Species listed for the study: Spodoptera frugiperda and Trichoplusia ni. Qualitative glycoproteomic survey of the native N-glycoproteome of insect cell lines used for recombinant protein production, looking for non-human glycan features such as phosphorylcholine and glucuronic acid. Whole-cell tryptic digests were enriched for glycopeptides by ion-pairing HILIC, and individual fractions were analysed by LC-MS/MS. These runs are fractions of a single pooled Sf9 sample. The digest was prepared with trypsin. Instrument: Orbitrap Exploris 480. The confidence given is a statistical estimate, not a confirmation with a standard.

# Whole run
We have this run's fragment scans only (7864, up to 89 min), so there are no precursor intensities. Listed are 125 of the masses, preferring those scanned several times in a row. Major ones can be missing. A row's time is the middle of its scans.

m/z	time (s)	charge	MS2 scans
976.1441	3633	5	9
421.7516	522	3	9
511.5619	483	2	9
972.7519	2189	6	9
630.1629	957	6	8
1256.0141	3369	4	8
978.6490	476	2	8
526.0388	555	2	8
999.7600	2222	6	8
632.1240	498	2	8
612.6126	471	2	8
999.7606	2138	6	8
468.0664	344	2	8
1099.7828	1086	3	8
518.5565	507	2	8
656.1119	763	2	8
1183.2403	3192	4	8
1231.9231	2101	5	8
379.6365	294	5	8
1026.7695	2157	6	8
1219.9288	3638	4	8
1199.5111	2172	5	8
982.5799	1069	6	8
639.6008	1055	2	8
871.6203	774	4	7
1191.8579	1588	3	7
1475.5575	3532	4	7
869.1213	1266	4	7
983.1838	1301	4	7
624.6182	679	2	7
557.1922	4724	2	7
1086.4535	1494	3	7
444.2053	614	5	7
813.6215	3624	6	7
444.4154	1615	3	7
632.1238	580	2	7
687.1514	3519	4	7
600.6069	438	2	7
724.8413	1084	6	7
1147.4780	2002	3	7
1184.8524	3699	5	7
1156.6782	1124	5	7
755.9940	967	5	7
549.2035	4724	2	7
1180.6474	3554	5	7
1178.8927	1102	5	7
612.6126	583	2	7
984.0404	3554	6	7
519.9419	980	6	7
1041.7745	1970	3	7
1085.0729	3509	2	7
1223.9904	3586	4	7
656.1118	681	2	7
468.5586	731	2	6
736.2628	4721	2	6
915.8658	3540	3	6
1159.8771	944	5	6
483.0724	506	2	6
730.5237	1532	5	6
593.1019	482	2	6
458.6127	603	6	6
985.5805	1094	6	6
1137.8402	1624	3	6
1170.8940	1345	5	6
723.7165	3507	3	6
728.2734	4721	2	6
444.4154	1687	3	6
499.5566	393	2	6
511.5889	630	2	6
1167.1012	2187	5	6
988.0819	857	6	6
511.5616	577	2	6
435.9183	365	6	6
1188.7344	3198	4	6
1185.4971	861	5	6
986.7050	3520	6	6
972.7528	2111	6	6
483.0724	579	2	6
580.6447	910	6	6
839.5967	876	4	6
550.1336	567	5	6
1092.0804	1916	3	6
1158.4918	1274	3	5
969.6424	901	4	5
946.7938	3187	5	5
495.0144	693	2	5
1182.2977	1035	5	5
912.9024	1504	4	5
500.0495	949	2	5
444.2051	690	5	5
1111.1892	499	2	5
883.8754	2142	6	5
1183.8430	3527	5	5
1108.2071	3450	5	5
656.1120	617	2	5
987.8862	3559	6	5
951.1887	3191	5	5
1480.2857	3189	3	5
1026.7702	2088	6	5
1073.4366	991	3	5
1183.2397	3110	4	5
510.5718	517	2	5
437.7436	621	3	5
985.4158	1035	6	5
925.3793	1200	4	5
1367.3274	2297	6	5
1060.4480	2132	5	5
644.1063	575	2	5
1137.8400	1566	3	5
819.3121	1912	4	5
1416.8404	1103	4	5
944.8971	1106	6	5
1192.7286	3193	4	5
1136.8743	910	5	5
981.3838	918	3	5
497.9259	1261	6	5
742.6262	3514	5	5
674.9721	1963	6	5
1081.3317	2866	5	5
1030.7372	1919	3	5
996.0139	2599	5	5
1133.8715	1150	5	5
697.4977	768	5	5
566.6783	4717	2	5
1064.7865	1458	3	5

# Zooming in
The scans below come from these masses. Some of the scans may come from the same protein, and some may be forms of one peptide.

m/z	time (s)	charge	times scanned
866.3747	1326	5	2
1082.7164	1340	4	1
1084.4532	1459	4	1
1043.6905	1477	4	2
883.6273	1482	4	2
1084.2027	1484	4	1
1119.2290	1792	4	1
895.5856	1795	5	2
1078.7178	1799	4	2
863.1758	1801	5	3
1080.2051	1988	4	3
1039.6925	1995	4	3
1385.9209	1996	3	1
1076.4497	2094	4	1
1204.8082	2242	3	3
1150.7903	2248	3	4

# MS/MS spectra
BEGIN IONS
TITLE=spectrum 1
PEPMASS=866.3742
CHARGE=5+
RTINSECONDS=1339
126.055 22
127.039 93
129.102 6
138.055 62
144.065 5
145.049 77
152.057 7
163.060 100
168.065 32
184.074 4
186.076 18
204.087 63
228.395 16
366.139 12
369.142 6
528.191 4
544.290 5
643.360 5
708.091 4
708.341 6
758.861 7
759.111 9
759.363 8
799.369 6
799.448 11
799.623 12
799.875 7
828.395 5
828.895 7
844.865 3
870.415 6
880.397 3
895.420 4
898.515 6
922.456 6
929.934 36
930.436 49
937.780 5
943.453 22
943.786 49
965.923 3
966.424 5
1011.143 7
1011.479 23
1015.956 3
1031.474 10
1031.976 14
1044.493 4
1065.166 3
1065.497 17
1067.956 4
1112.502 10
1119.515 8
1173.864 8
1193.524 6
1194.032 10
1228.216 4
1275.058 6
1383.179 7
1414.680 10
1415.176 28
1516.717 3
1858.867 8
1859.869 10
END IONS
Fragment assignments: none made
Shortlist: no peptide assigned

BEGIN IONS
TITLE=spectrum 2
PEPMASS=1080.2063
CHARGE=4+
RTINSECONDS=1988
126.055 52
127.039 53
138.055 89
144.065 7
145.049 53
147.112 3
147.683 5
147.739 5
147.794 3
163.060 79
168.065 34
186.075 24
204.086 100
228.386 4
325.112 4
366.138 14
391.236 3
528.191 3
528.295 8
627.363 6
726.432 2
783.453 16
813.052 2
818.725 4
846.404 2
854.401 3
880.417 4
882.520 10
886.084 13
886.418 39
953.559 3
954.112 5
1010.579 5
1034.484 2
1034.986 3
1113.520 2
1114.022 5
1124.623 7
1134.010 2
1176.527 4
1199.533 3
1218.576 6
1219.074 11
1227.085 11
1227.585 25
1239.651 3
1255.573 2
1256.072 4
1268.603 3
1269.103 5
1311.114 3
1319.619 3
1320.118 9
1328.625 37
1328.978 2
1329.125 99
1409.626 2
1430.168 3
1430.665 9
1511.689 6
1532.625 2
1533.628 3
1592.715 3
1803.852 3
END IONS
Fragment assignments:
  147.112 y1
  391.236 y3
  528.295 y4
  627.363 y5
  726.432 y6
  783.453 y7
  882.520 y8
  953.559 y9
  1010.579 y10
  1124.623 y11
  1239.651 y12
  1034.484 y20(2+)
  1113.520 y22(2+)
  138.055 oxonium HexNAc fragment
  144.065 oxonium HexNAc fragment
  168.065 oxonium HexNAc-2H2O
  186.075 oxonium HexNAc-H2O
  204.086 oxonium HexNAc
  366.138 oxonium HexHexNAc
  528.191 oxonium Hex2HexNAc
  886.084 Y1(3+)
  1227.085 Y0(2+)
  1328.625 Y1(2+)
  1430.168 Y2(2+)
  886.418 Y1(3+)+i
  1034.986 y20(2+)+i
  1114.022 y22(2+)+i
  1227.585 Y0(2+)+i
  1329.125 Y1(2+)+i
  1430.665 Y2(2+)+i
Shortlist:
1. LN(HexNAc2Hex9)GTHQTGC(cam)SSADNGAVGVVHMIK (confidence 90%)
Source protein: Nicastrin (LOC118262424, A0A9R0CUC1)

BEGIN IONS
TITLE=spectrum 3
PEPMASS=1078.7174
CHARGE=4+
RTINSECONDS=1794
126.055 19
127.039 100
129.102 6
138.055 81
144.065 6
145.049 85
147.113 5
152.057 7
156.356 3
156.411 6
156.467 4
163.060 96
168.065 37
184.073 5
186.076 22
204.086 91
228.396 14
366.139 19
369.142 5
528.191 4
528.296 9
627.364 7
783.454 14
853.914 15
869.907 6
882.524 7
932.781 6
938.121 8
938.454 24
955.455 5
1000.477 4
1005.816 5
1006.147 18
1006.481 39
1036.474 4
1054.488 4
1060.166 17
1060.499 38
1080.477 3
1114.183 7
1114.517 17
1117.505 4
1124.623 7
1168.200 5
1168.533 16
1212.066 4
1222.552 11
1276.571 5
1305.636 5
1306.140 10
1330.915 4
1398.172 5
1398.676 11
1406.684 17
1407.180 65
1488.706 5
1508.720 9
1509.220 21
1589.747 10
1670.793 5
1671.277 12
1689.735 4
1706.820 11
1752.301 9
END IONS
Fragment assignments:
  147.113 y1
  528.296 y4
  627.364 y5
  783.454 y7
  882.524 y8
  1124.623 y11
  129.102 y1-H2O
  138.055 oxonium HexNAc fragment
  144.065 oxonium HexNAc fragment
  168.065 oxonium HexNAc-2H2O
  186.076 oxonium HexNAc-H2O
  204.086 oxonium HexNAc
  366.139 oxonium HexHexNAc
  528.191 oxonium Hex2HexNAc
  938.121 Y1(3+)
  1005.816 Y2(3+)
  1406.684 Y1(2+)
  938.454 Y1(3+)+i
Shortlist:
1. RLN(HexNAc2Hex8)GTHQTGC(cam)SSADNGAVGVVHMIK (confidence 90%)
Source protein: Nicastrin (LOC118262424, A0A9R0CUC1)

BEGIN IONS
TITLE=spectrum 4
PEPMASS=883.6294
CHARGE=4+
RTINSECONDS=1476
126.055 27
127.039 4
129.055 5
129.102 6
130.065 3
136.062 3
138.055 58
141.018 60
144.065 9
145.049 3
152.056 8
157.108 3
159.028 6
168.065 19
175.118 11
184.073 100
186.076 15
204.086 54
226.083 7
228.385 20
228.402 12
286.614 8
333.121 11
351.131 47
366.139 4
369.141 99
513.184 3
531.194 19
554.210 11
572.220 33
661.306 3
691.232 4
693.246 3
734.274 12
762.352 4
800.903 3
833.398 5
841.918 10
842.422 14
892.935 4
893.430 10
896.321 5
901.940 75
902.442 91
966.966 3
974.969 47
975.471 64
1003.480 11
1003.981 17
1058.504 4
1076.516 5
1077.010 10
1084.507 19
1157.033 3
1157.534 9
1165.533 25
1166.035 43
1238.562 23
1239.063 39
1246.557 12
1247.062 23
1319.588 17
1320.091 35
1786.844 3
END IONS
Fragment assignments:
  175.118 y1
  661.306 y5
  762.352 y6
  833.398 y7
  1058.504 y10
  157.108 y1-H2O
  138.055 oxonium HexNAc fragment
  144.065 oxonium HexNAc fragment
  168.065 oxonium HexNAc-2H2O
  186.076 oxonium HexNAc-H2O
  204.086 oxonium HexNAc
  366.139 oxonium HexHexNAc
  901.940 Y1(2+)
  974.969 Y1+Fuc(2+)
  1003.480 Y2(2+)
  1076.516 Y2+Fuc(2+)
  1084.507 Y3(2+)
  1165.533 Y4(2+)
  1246.557 Y5(2+)
  902.442 Y1(2+)+i
  975.471 Y1+Fuc(2+)+i
  1003.981 Y2(2+)+i
  1077.010 Y2+Fuc(2+)+i
  1166.035 Y4(2+)+i
  1247.062 Y5(2+)+i
Shortlist:
1. RN(HexNAc4Hex6Fuc1)LSAPGAATGNWER via the M+1 peak (confidence 90%)
Source protein: Carcinine transporter-like isoform X1 (LOC118262624, A0A9R0DUY3)

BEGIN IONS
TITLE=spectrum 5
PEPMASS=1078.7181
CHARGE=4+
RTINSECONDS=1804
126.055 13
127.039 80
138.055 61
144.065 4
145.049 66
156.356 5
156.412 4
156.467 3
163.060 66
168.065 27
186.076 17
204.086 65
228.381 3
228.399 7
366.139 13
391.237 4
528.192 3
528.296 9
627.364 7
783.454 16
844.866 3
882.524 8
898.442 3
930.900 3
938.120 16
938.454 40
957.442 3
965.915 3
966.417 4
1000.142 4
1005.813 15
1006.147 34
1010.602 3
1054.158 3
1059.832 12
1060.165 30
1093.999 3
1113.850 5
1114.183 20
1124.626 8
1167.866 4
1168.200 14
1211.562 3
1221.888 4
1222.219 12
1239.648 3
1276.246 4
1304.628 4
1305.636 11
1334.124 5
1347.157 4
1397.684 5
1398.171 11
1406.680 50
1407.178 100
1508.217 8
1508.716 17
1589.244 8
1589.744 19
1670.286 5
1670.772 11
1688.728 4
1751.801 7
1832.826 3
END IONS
Fragment assignments:
  391.237 y3
  528.296 y4
  627.364 y5
  783.454 y7
  882.524 y8
  1124.626 y11
  1239.648 y12
  957.442 y19-NH3(2+)
  138.055 oxonium HexNAc fragment
  144.065 oxonium HexNAc fragment
  168.065 oxonium HexNAc-2H2O
  186.076 oxonium HexNAc-H2O
  204.086 oxonium HexNAc
  366.139 oxonium HexHexNAc
  528.192 oxonium Hex2HexNAc
  938.120 Y1(3+)
  1005.813 Y2(3+)
  1059.832 Y3(3+)
  1113.850 Y4(3+)
  1167.866 Y5(3+)
  1406.680 Y1(2+)
  1508.217 Y2(2+)
  1589.244 Y3(2+)
  938.454 Y1(3+)+i
  1006.147 Y2(3+)+i
  1060.165 Y3(3+)+i
  1114.183 Y4(3+)+i
  1168.200 Y5(3+)+i
  1407.178 Y1(2+)+i
  1508.716 Y2(2+)+i
  1589.744 Y3(2+)+i
Shortlist:
1. RLN(HexNAc2Hex8)GTHQTGC(cam)SSADNGAVGVVHMIK (confidence 90%)
Source protein: Nicastrin (LOC118262424, A0A9R0CUC1)

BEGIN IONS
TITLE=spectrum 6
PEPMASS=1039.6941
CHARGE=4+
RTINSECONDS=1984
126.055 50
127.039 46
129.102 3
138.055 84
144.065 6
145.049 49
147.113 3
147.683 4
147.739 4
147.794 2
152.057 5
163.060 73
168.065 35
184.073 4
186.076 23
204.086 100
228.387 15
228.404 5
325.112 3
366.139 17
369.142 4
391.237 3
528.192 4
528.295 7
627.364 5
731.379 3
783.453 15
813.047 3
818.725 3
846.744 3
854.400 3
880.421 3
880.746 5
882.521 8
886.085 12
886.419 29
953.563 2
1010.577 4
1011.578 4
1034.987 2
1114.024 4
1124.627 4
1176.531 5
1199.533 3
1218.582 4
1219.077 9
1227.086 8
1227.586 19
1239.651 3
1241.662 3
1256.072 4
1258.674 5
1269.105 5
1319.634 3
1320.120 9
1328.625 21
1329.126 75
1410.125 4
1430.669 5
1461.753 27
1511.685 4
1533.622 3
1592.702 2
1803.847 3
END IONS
Fragment assignments:
  147.113 y1
  391.237 y3
  528.295 y4
  627.364 y5
  783.453 y7
  882.521 y8
  953.563 y9
  1010.577 y10
  1124.627 y11
  1239.651 y12
  129.102 y1-H2O
  138.055 oxonium HexNAc fragment
  144.065 oxonium HexNAc fragment
  168.065 oxonium HexNAc-2H2O
  186.076 oxonium HexNAc-H2O
  204.086 oxonium HexNAc
  366.139 oxonium HexHexNAc
  528.192 oxonium Hex2HexNAc
  886.085 Y1(3+)
  1227.086 Y0(2+)
  1328.625 Y1(2+)
  886.419 Y1(3+)+i
  1011.578 y10+i
  1227.586 Y0(2+)+i
Shortlist:
1. LN(HexNAc2Hex8)GTHQTGC(cam)SSADNGAVGVVHMIK (confidence 90%)
Source protein: Nicastrin (LOC118262424, A0A9R0CUC1)

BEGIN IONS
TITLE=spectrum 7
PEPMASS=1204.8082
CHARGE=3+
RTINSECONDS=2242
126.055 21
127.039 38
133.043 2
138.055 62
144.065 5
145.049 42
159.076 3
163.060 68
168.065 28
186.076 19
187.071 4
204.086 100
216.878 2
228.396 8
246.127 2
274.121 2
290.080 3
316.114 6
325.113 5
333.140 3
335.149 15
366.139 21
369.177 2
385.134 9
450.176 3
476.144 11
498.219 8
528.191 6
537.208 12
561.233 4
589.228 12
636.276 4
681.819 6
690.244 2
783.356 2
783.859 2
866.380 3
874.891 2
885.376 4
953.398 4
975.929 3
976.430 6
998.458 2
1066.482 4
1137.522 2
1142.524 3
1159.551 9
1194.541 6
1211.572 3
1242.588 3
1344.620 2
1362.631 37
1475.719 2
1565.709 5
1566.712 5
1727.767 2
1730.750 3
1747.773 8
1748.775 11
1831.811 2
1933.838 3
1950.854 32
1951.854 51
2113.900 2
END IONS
Fragment assignments:
  335.149 y2
  450.176 y3
  537.208 y4
  636.276 y5
  1159.551 y11
  187.071 b2
  316.114 b3
  476.144 b4
  589.228 b5
  885.376 b9
  998.458 b10
  1211.572 b12
  1142.524 y11-NH3
  1194.541 b12-NH3
  159.076 a2
  561.233 a5
  138.055 oxonium HexNAc fragment
  144.065 oxonium HexNAc fragment
  168.065 oxonium HexNAc-2H2O
  186.076 oxonium HexNAc-H2O
  204.086 oxonium HexNAc
  366.139 oxonium HexHexNAc
  528.191 oxonium Hex2HexNAc
  975.929 Y1(2+)
  1747.773 Y0
  1950.854 Y1
  246.127 internal C(cam)L-CO
  274.121 internal C(cam)L
  290.080 internal EC(cam)
  133.043 imm C(cam)
  976.430 Y1(2+)+i
  1748.775 Y0+i
  1951.854 Y1+i
Shortlist:
1. DAEC(cam)LPAGALN(HexNAc2Hex9)VSDC(cam)R (confidence 90%)
Source protein: Protein croquemort isoform X1 (LOC118265053, A0A9R0E976)

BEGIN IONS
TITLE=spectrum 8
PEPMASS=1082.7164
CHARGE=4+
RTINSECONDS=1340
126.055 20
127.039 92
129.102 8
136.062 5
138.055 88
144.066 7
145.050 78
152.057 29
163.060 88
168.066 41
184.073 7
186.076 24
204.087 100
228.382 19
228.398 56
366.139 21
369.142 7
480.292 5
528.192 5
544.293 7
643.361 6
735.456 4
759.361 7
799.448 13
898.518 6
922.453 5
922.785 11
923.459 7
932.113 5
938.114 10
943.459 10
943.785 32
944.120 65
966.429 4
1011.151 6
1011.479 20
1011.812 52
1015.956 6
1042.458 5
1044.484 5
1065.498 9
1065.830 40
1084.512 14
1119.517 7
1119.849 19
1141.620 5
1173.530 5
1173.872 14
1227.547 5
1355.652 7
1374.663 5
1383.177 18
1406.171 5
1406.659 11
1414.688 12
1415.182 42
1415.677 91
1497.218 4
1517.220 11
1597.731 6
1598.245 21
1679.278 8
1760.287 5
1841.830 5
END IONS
Fragment assignments: none made
Shortlist: no confident match

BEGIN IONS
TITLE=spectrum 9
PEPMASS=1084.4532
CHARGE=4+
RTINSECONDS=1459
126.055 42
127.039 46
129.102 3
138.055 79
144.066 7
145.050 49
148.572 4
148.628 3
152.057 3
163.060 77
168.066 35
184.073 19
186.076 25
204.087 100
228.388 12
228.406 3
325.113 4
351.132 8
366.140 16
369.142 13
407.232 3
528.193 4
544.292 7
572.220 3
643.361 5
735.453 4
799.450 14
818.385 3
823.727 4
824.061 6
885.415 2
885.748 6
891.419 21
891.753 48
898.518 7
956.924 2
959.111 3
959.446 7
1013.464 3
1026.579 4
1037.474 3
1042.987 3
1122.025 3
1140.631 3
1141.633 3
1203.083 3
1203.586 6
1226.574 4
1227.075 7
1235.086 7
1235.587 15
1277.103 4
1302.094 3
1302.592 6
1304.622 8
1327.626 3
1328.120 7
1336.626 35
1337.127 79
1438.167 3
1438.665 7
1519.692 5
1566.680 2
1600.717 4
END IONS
Fragment assignments:
  407.232 y3
  544.292 y4
  643.361 y5
  799.450 y7
  898.518 y8
  1026.579 y10
  1140.631 y11
  129.102 y1-H2O
  735.453 y7-CH4SO
  138.055 oxonium HexNAc fragment
  144.066 oxonium HexNAc fragment
  168.066 oxonium HexNAc-2H2O
  186.076 oxonium HexNAc-H2O
  204.087 oxonium HexNAc
  366.140 oxonium HexHexNAc
  528.193 oxonium Hex2HexNAc
  823.727 Y0(3+)
  891.419 Y1(3+)
  959.111 Y2(3+)
  1235.086 Y0(2+)
  1336.626 Y1(2+)
  1438.167 Y2(2+)
  824.061 Y0(3+)+i
  891.753 Y1(3+)+i
  959.446 Y2(3+)+i
  1141.633 y11+i
  1235.587 Y0(2+)+i
  1337.127 Y1(2+)+i
  1438.665 Y2(2+)+i
Shortlist:
1. LN(HexNAc2Hex9)GTHQTGC(cam)SSADNGAVGVVHM(ox)IK via the M+1 peak (confidence 90%)
Source protein: Nicastrin (LOC118262424, A0A9R0CUC1)

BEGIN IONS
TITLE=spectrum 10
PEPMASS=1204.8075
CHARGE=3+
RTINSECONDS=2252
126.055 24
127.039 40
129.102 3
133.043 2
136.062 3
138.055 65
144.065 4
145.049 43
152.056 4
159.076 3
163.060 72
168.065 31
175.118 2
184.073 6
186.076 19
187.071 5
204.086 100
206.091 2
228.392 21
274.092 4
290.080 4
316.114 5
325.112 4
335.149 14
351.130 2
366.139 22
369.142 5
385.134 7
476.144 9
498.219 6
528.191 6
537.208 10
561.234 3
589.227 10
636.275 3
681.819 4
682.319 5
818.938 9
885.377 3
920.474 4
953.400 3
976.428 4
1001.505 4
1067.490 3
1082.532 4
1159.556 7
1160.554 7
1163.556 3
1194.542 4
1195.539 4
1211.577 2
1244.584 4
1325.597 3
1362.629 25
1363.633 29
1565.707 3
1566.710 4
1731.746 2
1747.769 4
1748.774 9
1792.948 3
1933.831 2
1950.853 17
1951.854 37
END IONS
Fragment assignments:
  175.118 y1
  335.149 y2
  537.208 y4
  636.275 y5
  1159.556 y11
  187.071 b2
  316.114 b3
  476.144 b4
  589.227 b5
  885.377 b9
  1211.577 b12
  1194.542 b12-NH3
  159.076 a2
  561.234 a5
  138.055 oxonium HexNAc fragment
  144.065 oxonium HexNAc fragment
  168.065 oxonium HexNAc-2H2O
  186.076 oxonium HexNAc-H2O
  204.086 oxonium HexNAc
  366.139 oxonium HexHexNAc
  528.191 oxonium Hex2HexNAc
  1747.769 Y0
  1950.853 Y1
  290.080 internal EC(cam)
  133.043 imm C(cam)
  1160.554 y11+i
  1195.539 b12-NH3+i
  1748.774 Y0+i
  1951.854 Y1+i
Shortlist:
1. DAEC(cam)LPAGALN(HexNAc2Hex9)VSDC(cam)R (confidence 90%)
Source protein: Protein croquemort isoform X1 (LOC118265053, A0A9R0E976)

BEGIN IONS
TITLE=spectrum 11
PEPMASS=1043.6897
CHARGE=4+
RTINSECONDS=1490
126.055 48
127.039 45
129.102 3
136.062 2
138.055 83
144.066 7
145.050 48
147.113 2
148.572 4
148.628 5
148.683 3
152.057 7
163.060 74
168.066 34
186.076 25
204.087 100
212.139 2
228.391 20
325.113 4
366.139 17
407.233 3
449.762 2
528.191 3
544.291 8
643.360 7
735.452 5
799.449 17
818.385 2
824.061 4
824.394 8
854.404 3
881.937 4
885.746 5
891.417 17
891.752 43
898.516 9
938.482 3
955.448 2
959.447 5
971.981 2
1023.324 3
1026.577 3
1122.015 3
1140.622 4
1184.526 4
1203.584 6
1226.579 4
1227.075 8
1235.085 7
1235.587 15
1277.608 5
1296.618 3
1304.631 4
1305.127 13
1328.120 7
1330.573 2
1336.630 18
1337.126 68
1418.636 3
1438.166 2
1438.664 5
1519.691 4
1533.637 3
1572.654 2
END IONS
Fragment assignments:
  147.113 y1
  407.233 y3
  544.291 y4
  643.360 y5
  799.449 y7
  898.516 y8
  449.762 y8(2+)
  1026.577 y10
  1140.622 y11
  129.102 y1-H2O
  735.452 y7-CH4SO
  138.055 oxonium HexNAc fragment
  144.066 oxonium HexNAc fragment
  168.066 oxonium HexNAc-2H2O
  186.076 oxonium HexNAc-H2O
  204.087 oxonium HexNAc
  366.139 oxonium HexHexNAc
  528.191 oxonium Hex2HexNAc
  891.417 Y1(3+)
  1235.085 Y0(2+)
  1336.630 Y1(2+)
  1438.166 Y2(2+)
  891.752 Y1(3+)+i
  1235.587 Y0(2+)+i
  1438.664 Y2(2+)+i
Shortlist:
1. LN(HexNAc2Hex8)GTHQTGC(cam)SSADNGAVGVVHM(ox)IK (confidence 90%)
Source protein: Nicastrin (LOC118262424, A0A9R0CUC1)

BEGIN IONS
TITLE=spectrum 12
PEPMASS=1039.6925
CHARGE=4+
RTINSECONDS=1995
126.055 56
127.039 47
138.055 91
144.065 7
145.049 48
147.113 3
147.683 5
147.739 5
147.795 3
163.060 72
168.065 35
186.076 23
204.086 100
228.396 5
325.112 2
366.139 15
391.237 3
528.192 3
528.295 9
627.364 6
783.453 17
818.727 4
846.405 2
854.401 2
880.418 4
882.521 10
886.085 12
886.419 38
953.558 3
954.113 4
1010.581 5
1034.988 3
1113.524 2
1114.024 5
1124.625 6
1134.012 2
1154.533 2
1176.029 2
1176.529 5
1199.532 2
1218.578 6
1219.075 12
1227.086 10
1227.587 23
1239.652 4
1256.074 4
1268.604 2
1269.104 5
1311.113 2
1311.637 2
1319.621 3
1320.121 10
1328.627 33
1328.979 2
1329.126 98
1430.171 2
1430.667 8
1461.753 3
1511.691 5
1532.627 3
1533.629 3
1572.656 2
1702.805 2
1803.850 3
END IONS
Fragment assignments:
  147.113 y1
  391.237 y3
  528.295 y4
  627.364 y5
  783.453 y7
  882.521 y8
  953.558 y9
  1010.581 y10
  1124.625 y11
  1239.652 y12
  1113.524 y22(2+)
  138.055 oxonium HexNAc fragment
  144.065 oxonium HexNAc fragment
  168.065 oxonium HexNAc-2H2O
  186.076 oxonium HexNAc-H2O
  204.086 oxonium HexNAc
  366.139 oxonium HexHexNAc
  528.192 oxonium Hex2HexNAc
  886.085 Y1(3+)
  1227.086 Y0(2+)
  1328.627 Y1(2+)
  1430.171 Y2(2+)
  1114.024 y22(2+)+i
  1227.587 Y0(2+)+i
  1329.126 Y1(2+)+i
Shortlist:
1. LN(HexNAc2Hex8)GTHQTGC(cam)SSADNGAVGVVHMIK (confidence 90%)
Source protein: Nicastrin (LOC118262424, A0A9R0CUC1)

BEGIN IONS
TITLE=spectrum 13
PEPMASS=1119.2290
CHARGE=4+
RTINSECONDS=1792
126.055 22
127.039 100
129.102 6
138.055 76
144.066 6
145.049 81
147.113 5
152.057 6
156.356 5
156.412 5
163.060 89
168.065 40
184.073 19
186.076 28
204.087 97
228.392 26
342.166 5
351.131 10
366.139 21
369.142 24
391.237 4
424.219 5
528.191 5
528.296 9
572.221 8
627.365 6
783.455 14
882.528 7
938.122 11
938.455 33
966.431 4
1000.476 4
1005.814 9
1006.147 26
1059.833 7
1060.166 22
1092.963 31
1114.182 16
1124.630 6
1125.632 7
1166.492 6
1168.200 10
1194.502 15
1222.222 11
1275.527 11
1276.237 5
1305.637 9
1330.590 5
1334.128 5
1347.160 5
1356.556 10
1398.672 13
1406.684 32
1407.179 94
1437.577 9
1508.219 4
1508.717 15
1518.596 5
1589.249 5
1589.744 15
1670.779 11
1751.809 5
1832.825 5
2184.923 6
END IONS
Fragment assignments:
  147.113 y1
  391.237 y3
  528.296 y4
  627.365 y5
  783.455 y7
  882.528 y8
  1124.630 y11
  129.102 y1-H2O
  138.055 oxonium HexNAc fragment
  144.066 oxonium HexNAc fragment
  168.065 oxonium HexNAc-2H2O
  186.076 oxonium HexNAc-H2O
  204.087 oxonium HexNAc
  366.139 oxonium HexHexNAc
  528.191 oxonium Hex2HexNAc
  938.122 Y1(3+)
  1005.814 Y2(3+)
  1059.833 Y3(3+)
  1406.684 Y1(2+)
  1508.219 Y2(2+)
  1589.249 Y3(2+)
  938.455 Y1(3+)+i
  1006.147 Y2(3+)+i
  1060.166 Y3(3+)+i
  1125.632 y11+i
  1407.179 Y1(2+)+i
  1508.717 Y2(2+)+i
  1589.744 Y3(2+)+i
Shortlist:
1. RLN(HexNAc2Hex9)GTHQTGC(cam)SSADNGAVGVVHMIK (confidence 90%)
Source protein: Nicastrin (LOC118262424, A0A9R0CUC1)

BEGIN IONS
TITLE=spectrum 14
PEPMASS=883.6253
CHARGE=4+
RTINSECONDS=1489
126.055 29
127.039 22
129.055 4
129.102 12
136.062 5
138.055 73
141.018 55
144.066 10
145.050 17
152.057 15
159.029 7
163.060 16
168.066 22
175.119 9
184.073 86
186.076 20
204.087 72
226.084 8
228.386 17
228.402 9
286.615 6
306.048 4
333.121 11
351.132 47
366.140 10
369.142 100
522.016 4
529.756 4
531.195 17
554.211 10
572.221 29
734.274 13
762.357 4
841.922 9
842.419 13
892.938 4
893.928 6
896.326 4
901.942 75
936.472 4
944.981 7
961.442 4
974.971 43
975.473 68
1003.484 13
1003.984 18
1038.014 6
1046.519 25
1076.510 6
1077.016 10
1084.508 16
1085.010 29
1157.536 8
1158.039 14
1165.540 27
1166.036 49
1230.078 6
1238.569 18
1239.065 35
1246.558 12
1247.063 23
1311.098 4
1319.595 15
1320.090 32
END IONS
Fragment assignments:
  175.119 y1
  762.357 y6
  961.442 y9
  529.756 y10(2+)
  138.055 oxonium HexNAc fragment
  144.066 oxonium HexNAc fragment
  168.066 oxonium HexNAc-2H2O
  186.076 oxonium HexNAc-H2O
  204.087 oxonium HexNAc
  366.140 oxonium HexHexNAc
  901.942 Y1(2+)
  974.971 Y1+Fuc(2+)
  1003.484 Y2(2+)
  1076.510 Y2+Fuc(2+)
  1084.508 Y3(2+)
  1165.540 Y4(2+)
  1246.558 Y5(2+)
  975.473 Y1+Fuc(2+)+i
  1003.984 Y2(2+)+i
  1077.016 Y2+Fuc(2+)+i
  1085.010 Y3(2+)+i
  1166.036 Y4(2+)+i
  1247.063 Y5(2+)+i
Shortlist:
1. RN(HexNAc4Hex6Fuc1)LSAPGAATGNWER via the M+1 peak (confidence 90%)
Source protein: Carcinine transporter-like isoform X1 (LOC118262624, A0A9R0DUY3)

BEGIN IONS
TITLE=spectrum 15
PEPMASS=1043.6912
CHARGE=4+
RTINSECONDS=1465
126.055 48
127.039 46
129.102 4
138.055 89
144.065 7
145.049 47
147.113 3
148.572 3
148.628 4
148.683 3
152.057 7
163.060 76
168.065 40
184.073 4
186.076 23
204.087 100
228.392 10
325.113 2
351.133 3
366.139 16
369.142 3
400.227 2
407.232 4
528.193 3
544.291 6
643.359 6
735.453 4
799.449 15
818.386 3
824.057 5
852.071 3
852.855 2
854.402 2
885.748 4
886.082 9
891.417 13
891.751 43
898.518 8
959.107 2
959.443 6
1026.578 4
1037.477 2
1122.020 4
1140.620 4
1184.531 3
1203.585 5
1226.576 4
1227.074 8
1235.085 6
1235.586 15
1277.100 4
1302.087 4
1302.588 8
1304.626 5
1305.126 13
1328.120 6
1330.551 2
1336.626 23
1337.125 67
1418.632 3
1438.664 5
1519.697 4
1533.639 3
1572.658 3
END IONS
Fragment assignments:
  147.113 y1
  407.232 y3
  544.291 y4
  643.359 y5
  799.449 y7
  400.227 y7(2+)
  898.518 y8
  1026.578 y10
  1140.620 y11
  129.102 y1-H2O
  735.453 y7-CH4SO
  138.055 oxonium HexNAc fragment
  144.065 oxonium HexNAc fragment
  168.065 oxonium HexNAc-2H2O
  186.076 oxonium HexNAc-H2O
  204.087 oxonium HexNAc
  366.139 oxonium HexHexNAc
  528.193 oxonium Hex2HexNAc
  891.417 Y1(3+)
  959.107 Y2(3+)
  1235.085 Y0(2+)
  1336.626 Y1(2+)
  959.443 Y2(3+)+i
  1235.586 Y0(2+)+i
  1337.125 Y1(2+)+i
Shortlist:
1. LN(HexNAc2Hex8)GTHQTGC(cam)SSADNGAVGVVHM(ox)IK (confidence 90%)
Source protein: Nicastrin (LOC118262424, A0A9R0CUC1)

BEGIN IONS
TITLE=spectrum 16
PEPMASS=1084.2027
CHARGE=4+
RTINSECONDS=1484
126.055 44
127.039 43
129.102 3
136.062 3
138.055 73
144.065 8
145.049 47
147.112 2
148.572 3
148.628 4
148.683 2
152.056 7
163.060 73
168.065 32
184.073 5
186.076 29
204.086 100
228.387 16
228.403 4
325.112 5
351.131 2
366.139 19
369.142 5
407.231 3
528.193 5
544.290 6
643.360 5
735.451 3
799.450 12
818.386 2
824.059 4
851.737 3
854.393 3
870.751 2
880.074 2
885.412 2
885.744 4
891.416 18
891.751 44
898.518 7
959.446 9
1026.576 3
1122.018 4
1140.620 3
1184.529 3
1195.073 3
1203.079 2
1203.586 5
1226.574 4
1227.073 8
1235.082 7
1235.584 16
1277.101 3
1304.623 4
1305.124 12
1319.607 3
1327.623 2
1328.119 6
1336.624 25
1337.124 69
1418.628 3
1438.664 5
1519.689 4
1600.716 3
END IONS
Fragment assignments:
  147.112 y1
  407.231 y3
  544.290 y4
  643.360 y5
  799.450 y7
  898.518 y8
  1026.576 y10
  1140.620 y11
  129.102 y1-H2O
  735.451 y7-CH4SO
  138.055 oxonium HexNAc fragment
  144.065 oxonium HexNAc fragment
  168.065 oxonium HexNAc-2H2O
  186.076 oxonium HexNAc-H2O
  204.086 oxonium HexNAc
  366.139 oxonium HexHexNAc
  528.193 oxonium Hex2HexNAc
  891.416 Y1(3+)
  1235.082 Y0(2+)
  1336.624 Y1(2+)
  891.751 Y1(3+)+i
  1235.584 Y0(2+)+i
  1337.124 Y1(2+)+i
Shortlist:
1. LN(HexNAc2Hex9)GTHQTGC(cam)SSADNGAVGVVHM(ox)IK (confidence 90%)
Source protein: Nicastrin (LOC118262424, A0A9R0CUC1)

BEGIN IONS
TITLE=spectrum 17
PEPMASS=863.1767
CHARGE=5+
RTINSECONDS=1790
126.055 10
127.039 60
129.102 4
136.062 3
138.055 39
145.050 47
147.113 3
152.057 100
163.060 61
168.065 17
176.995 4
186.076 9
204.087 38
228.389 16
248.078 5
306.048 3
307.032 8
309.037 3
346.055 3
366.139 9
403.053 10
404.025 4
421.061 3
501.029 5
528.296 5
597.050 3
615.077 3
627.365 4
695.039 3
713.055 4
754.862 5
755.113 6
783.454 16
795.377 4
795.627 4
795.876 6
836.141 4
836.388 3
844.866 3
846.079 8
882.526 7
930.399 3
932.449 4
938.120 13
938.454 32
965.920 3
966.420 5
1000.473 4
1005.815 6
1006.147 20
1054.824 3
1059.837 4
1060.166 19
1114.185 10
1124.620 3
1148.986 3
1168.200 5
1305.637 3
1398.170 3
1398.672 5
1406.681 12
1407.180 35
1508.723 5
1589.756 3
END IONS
Fragment assignments:
  147.113 y1
  528.296 y4
  627.365 y5
  783.454 y7
  882.526 y8
  1124.620 y11
  129.102 y1-H2O
  138.055 oxonium HexNAc fragment
  168.065 oxonium HexNAc-2H2O
  186.076 oxonium HexNAc-H2O
  204.087 oxonium HexNAc
  366.139 oxonium HexHexNAc
  938.120 Y1(3+)
  1005.815 Y2(3+)
  1059.837 Y3(3+)
  1406.681 Y1(2+)
  938.454 Y1(3+)+i
  1006.147 Y2(3+)+i
  1407.180 Y1(2+)+i
Shortlist:
1. RLN(HexNAc2Hex8)GTHQTGC(cam)SSADNGAVGVVHMIK (confidence 90%)
Source protein: Nicastrin (LOC118262424, A0A9R0CUC1)

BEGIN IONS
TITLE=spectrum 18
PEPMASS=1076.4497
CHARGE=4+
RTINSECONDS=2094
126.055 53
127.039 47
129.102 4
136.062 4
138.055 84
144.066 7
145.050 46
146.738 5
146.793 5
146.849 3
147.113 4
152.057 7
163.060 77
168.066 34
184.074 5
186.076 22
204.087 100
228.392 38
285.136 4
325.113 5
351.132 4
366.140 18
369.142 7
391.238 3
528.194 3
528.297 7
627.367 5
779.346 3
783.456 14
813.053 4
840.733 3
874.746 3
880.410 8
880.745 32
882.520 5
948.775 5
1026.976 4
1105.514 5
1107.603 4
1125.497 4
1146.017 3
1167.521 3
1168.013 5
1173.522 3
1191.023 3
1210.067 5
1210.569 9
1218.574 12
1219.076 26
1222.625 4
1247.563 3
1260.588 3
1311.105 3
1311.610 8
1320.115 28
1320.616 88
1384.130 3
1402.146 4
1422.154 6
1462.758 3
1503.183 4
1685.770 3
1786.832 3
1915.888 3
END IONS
Fragment assignments: none made
Shortlist: unknown

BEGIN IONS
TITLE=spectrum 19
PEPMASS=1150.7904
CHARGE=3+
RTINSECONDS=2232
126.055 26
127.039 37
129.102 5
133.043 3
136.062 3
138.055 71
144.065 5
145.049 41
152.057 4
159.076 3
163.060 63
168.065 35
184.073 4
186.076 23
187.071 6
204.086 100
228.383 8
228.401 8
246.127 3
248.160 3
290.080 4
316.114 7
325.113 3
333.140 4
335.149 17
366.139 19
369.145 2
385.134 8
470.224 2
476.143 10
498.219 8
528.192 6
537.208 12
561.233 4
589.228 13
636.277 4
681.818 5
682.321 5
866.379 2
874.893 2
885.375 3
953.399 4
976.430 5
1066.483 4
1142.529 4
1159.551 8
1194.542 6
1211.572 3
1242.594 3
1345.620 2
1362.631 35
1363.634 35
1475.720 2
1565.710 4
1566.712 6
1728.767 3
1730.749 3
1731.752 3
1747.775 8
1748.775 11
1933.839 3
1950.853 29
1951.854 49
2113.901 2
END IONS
Fragment assignments:
  335.149 y2
  537.208 y4
  636.277 y5
  1159.551 y11
  187.071 b2
  316.114 b3
  476.143 b4
  589.228 b5
  885.375 b9
  1211.572 b12
  1142.529 y11-NH3
  1194.542 b12-NH3
  159.076 a2
  561.233 a5
  138.055 oxonium HexNAc fragment
  144.065 oxonium HexNAc fragment
  168.065 oxonium HexNAc-2H2O
  186.076 oxonium HexNAc-H2O
  204.086 oxonium HexNAc
  366.139 oxonium HexHexNAc
  528.192 oxonium Hex2HexNAc
  1747.775 Y0
  1950.853 Y1
  290.080 internal EC(cam)
  133.043 imm C(cam)
  1748.775 Y0+i
  1951.854 Y1+i
Shortlist:
1. DAEC(cam)LPAGALN(HexNAc2Hex8)VSDC(cam)R (confidence 90%)
Source protein: Protein croquemort isoform X1 (LOC118265053, A0A9R0E976)

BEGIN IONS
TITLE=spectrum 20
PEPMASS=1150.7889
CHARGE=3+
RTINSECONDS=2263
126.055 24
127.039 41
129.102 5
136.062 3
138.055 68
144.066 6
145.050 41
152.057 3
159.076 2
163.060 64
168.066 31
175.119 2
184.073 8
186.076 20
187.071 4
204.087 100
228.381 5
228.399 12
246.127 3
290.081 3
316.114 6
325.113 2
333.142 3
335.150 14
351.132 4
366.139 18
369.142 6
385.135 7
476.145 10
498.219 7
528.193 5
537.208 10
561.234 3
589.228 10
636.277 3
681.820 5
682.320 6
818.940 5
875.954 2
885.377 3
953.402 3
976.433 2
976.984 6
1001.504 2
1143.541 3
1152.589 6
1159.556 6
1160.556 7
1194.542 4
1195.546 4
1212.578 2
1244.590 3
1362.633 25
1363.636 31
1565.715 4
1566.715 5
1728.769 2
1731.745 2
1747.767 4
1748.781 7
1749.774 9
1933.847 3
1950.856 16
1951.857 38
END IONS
Fragment assignments:
  175.119 y1
  335.150 y2
  537.208 y4
  636.277 y5
  1159.556 y11
  187.071 b2
  316.114 b3
  476.145 b4
  589.228 b5
  885.377 b9
  1194.542 b12-NH3
  159.076 a2
  561.234 a5
  138.055 oxonium HexNAc fragment
  144.066 oxonium HexNAc fragment
  168.066 oxonium HexNAc-2H2O
  186.076 oxonium HexNAc-H2O
  204.087 oxonium HexNAc
  366.139 oxonium HexHexNAc
  528.193 oxonium Hex2HexNAc
  1747.767 Y0
  1950.856 Y1
  290.081 internal EC(cam)
  1160.556 y11+i
  1195.546 b12-NH3+i
  1748.781 Y0+i
  1749.774 Y0+2i
Shortlist:
1. DAEC(cam)LPAGALN(HexNAc2Hex8)VSDC(cam)R (confidence 90%)
Source protein: Protein croquemort isoform X1 (LOC118265053, A0A9R0E976)

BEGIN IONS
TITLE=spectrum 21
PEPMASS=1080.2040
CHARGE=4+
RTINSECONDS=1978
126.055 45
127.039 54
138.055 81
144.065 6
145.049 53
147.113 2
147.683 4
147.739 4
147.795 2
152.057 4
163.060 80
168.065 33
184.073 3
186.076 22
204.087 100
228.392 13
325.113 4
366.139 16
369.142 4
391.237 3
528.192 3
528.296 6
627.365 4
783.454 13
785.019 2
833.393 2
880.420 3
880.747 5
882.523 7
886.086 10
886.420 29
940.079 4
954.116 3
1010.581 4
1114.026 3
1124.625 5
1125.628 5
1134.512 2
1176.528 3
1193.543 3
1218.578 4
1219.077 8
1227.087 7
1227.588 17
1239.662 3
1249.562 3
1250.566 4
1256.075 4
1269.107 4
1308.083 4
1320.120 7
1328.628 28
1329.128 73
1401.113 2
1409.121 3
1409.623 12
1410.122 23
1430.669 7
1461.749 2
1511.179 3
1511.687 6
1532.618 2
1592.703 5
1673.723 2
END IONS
Fragment assignments:
  147.113 y1
  391.237 y3
  528.296 y4
  627.365 y5
  783.454 y7
  882.523 y8
  1010.581 y10
  1124.625 y11
  1239.662 y12
  138.055 oxonium HexNAc fragment
  144.065 oxonium HexNAc fragment
  168.065 oxonium HexNAc-2H2O
  186.076 oxonium HexNAc-H2O
  204.087 oxonium HexNAc
  366.139 oxonium HexHexNAc
  528.192 oxonium Hex2HexNAc
  886.086 Y1(3+)
  1227.087 Y0(2+)
  1328.628 Y1(2+)
  886.420 Y1(3+)+i
  1125.628 y11+i
  1227.588 Y0(2+)+i
  1329.128 Y1(2+)+i
Shortlist:
1. LN(HexNAc2Hex9)GTHQTGC(cam)SSADNGAVGVVHMIK (confidence 90%)
Source protein: Nicastrin (LOC118262424, A0A9R0CUC1)

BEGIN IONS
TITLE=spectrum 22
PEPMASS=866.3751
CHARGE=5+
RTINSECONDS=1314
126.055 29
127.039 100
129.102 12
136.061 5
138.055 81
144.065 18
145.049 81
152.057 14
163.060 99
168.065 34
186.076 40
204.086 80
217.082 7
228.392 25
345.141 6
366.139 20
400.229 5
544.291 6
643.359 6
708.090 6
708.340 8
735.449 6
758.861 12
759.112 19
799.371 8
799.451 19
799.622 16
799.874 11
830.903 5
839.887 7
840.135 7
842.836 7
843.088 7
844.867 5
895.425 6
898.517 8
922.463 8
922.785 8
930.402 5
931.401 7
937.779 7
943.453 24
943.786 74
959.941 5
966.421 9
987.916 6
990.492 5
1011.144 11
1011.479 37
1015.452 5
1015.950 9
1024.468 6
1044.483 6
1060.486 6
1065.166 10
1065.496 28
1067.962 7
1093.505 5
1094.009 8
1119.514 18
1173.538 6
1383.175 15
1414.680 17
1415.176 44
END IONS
Fragment assignments:
  544.291 y4
  643.359 y5
  799.451 y7
  400.229 y7(2+)
  898.517 y8
  129.102 y1-H2O
  735.449 y7-CH4SO
  138.055 oxonium HexNAc fragment
  144.065 oxonium HexNAc fragment
  168.065 oxonium HexNAc-2H2O
  186.076 oxonium HexNAc-H2O
  204.086 oxonium HexNAc
  366.139 oxonium HexHexNAc
  943.453 Y1(3+)
  1011.144 Y2(3+)
  1065.166 Y3(3+)
  1414.680 Y1(2+)
  943.786 Y1(3+)+i
  1011.479 Y2(3+)+i
  1065.496 Y3(3+)+i
  1415.176 Y1(2+)+i
Shortlist:
1. RLN(HexNAc2Hex8)GTHQTGC(cam)SSADNGAVGVVHM(ox)IK (confidence 90%)
Source protein: Nicastrin (LOC118262424, A0A9R0CUC1)

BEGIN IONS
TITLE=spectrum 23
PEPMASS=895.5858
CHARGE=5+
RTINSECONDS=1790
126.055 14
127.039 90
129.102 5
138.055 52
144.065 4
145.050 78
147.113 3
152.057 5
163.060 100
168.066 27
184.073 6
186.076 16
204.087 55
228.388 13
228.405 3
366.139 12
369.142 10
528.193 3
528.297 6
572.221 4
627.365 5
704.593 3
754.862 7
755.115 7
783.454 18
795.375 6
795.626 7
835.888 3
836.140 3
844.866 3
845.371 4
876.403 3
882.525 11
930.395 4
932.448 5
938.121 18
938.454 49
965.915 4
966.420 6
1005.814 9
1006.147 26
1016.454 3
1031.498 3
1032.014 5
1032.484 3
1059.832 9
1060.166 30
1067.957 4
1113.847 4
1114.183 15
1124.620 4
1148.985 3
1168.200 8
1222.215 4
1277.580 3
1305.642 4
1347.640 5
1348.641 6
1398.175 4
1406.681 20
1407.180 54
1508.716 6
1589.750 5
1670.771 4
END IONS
Fragment assignments:
  147.113 y1
  528.297 y4
  627.365 y5
  783.454 y7
  882.525 y8
  1124.620 y11
  129.102 y1-H2O
  1032.484 b21-H2O(2+)
  138.055 oxonium HexNAc fragment
  144.065 oxonium HexNAc fragment
  168.066 oxonium HexNAc-2H2O
  186.076 oxonium HexNAc-H2O
  204.087 oxonium HexNAc
  366.139 oxonium HexHexNAc
  528.193 oxonium Hex2HexNAc
  938.121 Y1(3+)
  1005.814 Y2(3+)
  1059.832 Y3(3+)
  1113.847 Y4(3+)
  1406.681 Y1(2+)
  938.454 Y1(3+)+i
  1006.147 Y2(3+)+i
  1060.166 Y3(3+)+i
  1407.180 Y1(2+)+i
Shortlist:
1. RLN(HexNAc2Hex9)GTHQTGC(cam)SSADNGAVGVVHMIK (confidence 90%)
Source protein: Nicastrin (LOC118262424, A0A9R0CUC1)

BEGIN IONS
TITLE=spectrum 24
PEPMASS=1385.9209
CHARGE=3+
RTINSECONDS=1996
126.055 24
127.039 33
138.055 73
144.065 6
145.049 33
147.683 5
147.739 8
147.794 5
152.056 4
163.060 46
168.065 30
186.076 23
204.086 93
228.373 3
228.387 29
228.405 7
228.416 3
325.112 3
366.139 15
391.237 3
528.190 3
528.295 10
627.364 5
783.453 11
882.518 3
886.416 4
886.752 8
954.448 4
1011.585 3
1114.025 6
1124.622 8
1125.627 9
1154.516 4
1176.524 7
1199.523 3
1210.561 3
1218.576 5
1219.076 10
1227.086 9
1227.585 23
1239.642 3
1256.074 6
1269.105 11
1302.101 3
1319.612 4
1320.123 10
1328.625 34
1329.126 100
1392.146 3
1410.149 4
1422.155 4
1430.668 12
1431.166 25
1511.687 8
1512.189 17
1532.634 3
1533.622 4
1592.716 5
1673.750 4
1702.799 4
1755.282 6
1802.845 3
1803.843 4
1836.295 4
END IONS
Fragment assignments:
  391.237 y3
  528.295 y4
  627.364 y5
  783.453 y7
  882.518 y8
  1124.622 y11
  1239.642 y12
  1802.845 y18
  138.055 oxonium HexNAc fragment
  144.065 oxonium HexNAc fragment
  168.065 oxonium HexNAc-2H2O
  186.076 oxonium HexNAc-H2O
  204.086 oxonium HexNAc
  366.139 oxonium HexHexNAc
  528.190 oxonium Hex2HexNAc
  1227.086 Y0(2+)
  1328.625 Y1(2+)
  1125.627 y11+i
  1227.585 Y0(2+)+i
  1329.126 Y1(2+)+i
  1803.843 y18+i
Shortlist:
1. LN(HexNAc2Hex8)GTHQTGC(cam)SSADNGAVGVVHMIK (confidence 90%)
Source protein: Nicastrin (LOC118262424, A0A9R0CUC1)

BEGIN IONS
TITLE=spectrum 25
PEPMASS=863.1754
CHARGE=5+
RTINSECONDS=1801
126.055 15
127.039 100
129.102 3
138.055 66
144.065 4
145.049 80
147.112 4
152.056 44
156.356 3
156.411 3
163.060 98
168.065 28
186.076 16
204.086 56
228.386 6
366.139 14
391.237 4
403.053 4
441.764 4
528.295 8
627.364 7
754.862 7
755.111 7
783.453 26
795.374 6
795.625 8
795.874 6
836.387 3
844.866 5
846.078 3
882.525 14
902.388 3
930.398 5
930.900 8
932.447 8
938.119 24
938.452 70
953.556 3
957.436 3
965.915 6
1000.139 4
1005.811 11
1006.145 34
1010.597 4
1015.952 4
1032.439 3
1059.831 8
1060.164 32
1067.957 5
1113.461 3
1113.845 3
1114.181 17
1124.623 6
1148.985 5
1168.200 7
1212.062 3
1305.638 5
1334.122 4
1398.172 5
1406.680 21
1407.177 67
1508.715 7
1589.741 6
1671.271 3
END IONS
Fragment assignments:
  147.112 y1
  391.237 y3
  528.295 y4
  627.364 y5
  783.453 y7
  882.525 y8
  441.764 y8(2+)
  953.556 y9
  1124.623 y11
  129.102 y1-H2O
  957.436 y19-NH3(2+)
  138.055 oxonium HexNAc fragment
  144.065 oxonium HexNAc fragment
  168.065 oxonium HexNAc-2H2O
  186.076 oxonium HexNAc-H2O
  204.086 oxonium HexNAc
  366.139 oxonium HexHexNAc
  938.119 Y1(3+)
  1005.811 Y2(3+)
  1059.831 Y3(3+)
  1113.845 Y4(3+)
  1406.680 Y1(2+)
  938.452 Y1(3+)+i
  1006.145 Y2(3+)+i
  1407.177 Y1(2+)+i
Shortlist:
1. RLN(HexNAc2Hex8)GTHQTGC(cam)SSADNGAVGVVHMIK (confidence 90%)
Source protein: Nicastrin (LOC118262424, A0A9R0CUC1)

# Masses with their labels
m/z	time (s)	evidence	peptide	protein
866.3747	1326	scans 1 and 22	RLN(HexNAc2Hex8)GTHQTGC(cam)SSADNGAVGVVHM(ox)IK	Nicastrin (A0A9R0CUC1)
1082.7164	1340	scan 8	unknown	-
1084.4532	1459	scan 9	LN(HexNAc2Hex9)GTHQTGC(cam)SSADNGAVGVVHM(ox)IK via the M+1 peak	Nicastrin (A0A9R0CUC1)
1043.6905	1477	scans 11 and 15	LN(HexNAc2Hex8)GTHQTGC(cam)SSADNGAVGVVHM(ox)IK	Nicastrin (A0A9R0CUC1)
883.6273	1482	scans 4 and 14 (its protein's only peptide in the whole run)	RN(HexNAc4Hex6Fuc1)LSAPGAATGNWER via the M+1 peak	Carcinine transporter-like isoform X1 (A0A9R0DUY3) (rests on one peptide)
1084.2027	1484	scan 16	LN(HexNAc2Hex9)GTHQTGC(cam)SSADNGAVGVVHM(ox)IK	Nicastrin (A0A9R0CUC1)
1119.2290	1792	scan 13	RLN(HexNAc2Hex9)GTHQTGC(cam)SSADNGAVGVVHMIK	Nicastrin (A0A9R0CUC1)
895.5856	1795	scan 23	RLN(HexNAc2Hex9)GTHQTGC(cam)SSADNGAVGVVHMIK	Nicastrin (A0A9R0CUC1)
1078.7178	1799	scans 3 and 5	RLN(HexNAc2Hex8)GTHQTGC(cam)SSADNGAVGVVHMIK	Nicastrin (A0A9R0CUC1)
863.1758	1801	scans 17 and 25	RLN(HexNAc2Hex8)GTHQTGC(cam)SSADNGAVGVVHMIK	Nicastrin (A0A9R0CUC1)
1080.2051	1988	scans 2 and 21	LN(HexNAc2Hex9)GTHQTGC(cam)SSADNGAVGVVHMIK	Nicastrin (A0A9R0CUC1)
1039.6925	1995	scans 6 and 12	LN(HexNAc2Hex8)GTHQTGC(cam)SSADNGAVGVVHMIK	Nicastrin (A0A9R0CUC1)
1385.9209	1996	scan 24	LN(HexNAc2Hex8)GTHQTGC(cam)SSADNGAVGVVHMIK	Nicastrin (A0A9R0CUC1)
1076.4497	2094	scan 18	unknown	-
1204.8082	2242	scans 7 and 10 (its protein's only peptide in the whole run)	DAEC(cam)LPAGALN(HexNAc2Hex9)VSDC(cam)R	Protein croquemort isoform X1 (A0A9R0E976) (rests on one peptide)
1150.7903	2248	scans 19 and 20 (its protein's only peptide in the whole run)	DAEC(cam)LPAGALN(HexNAc2Hex8)VSDC(cam)R	Protein croquemort isoform X1 (A0A9R0E976) (rests on one peptide)

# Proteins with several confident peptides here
- Scans 2, 3, 5, 6, 9, 11, 12, 13, 15, 16, 17, 21, 22, 23, 24 and 25: 2 peptides of Nicastrin (LOC118262424, A0A9R0CUC1). These scans cover residues 41-65 of its 716 residues.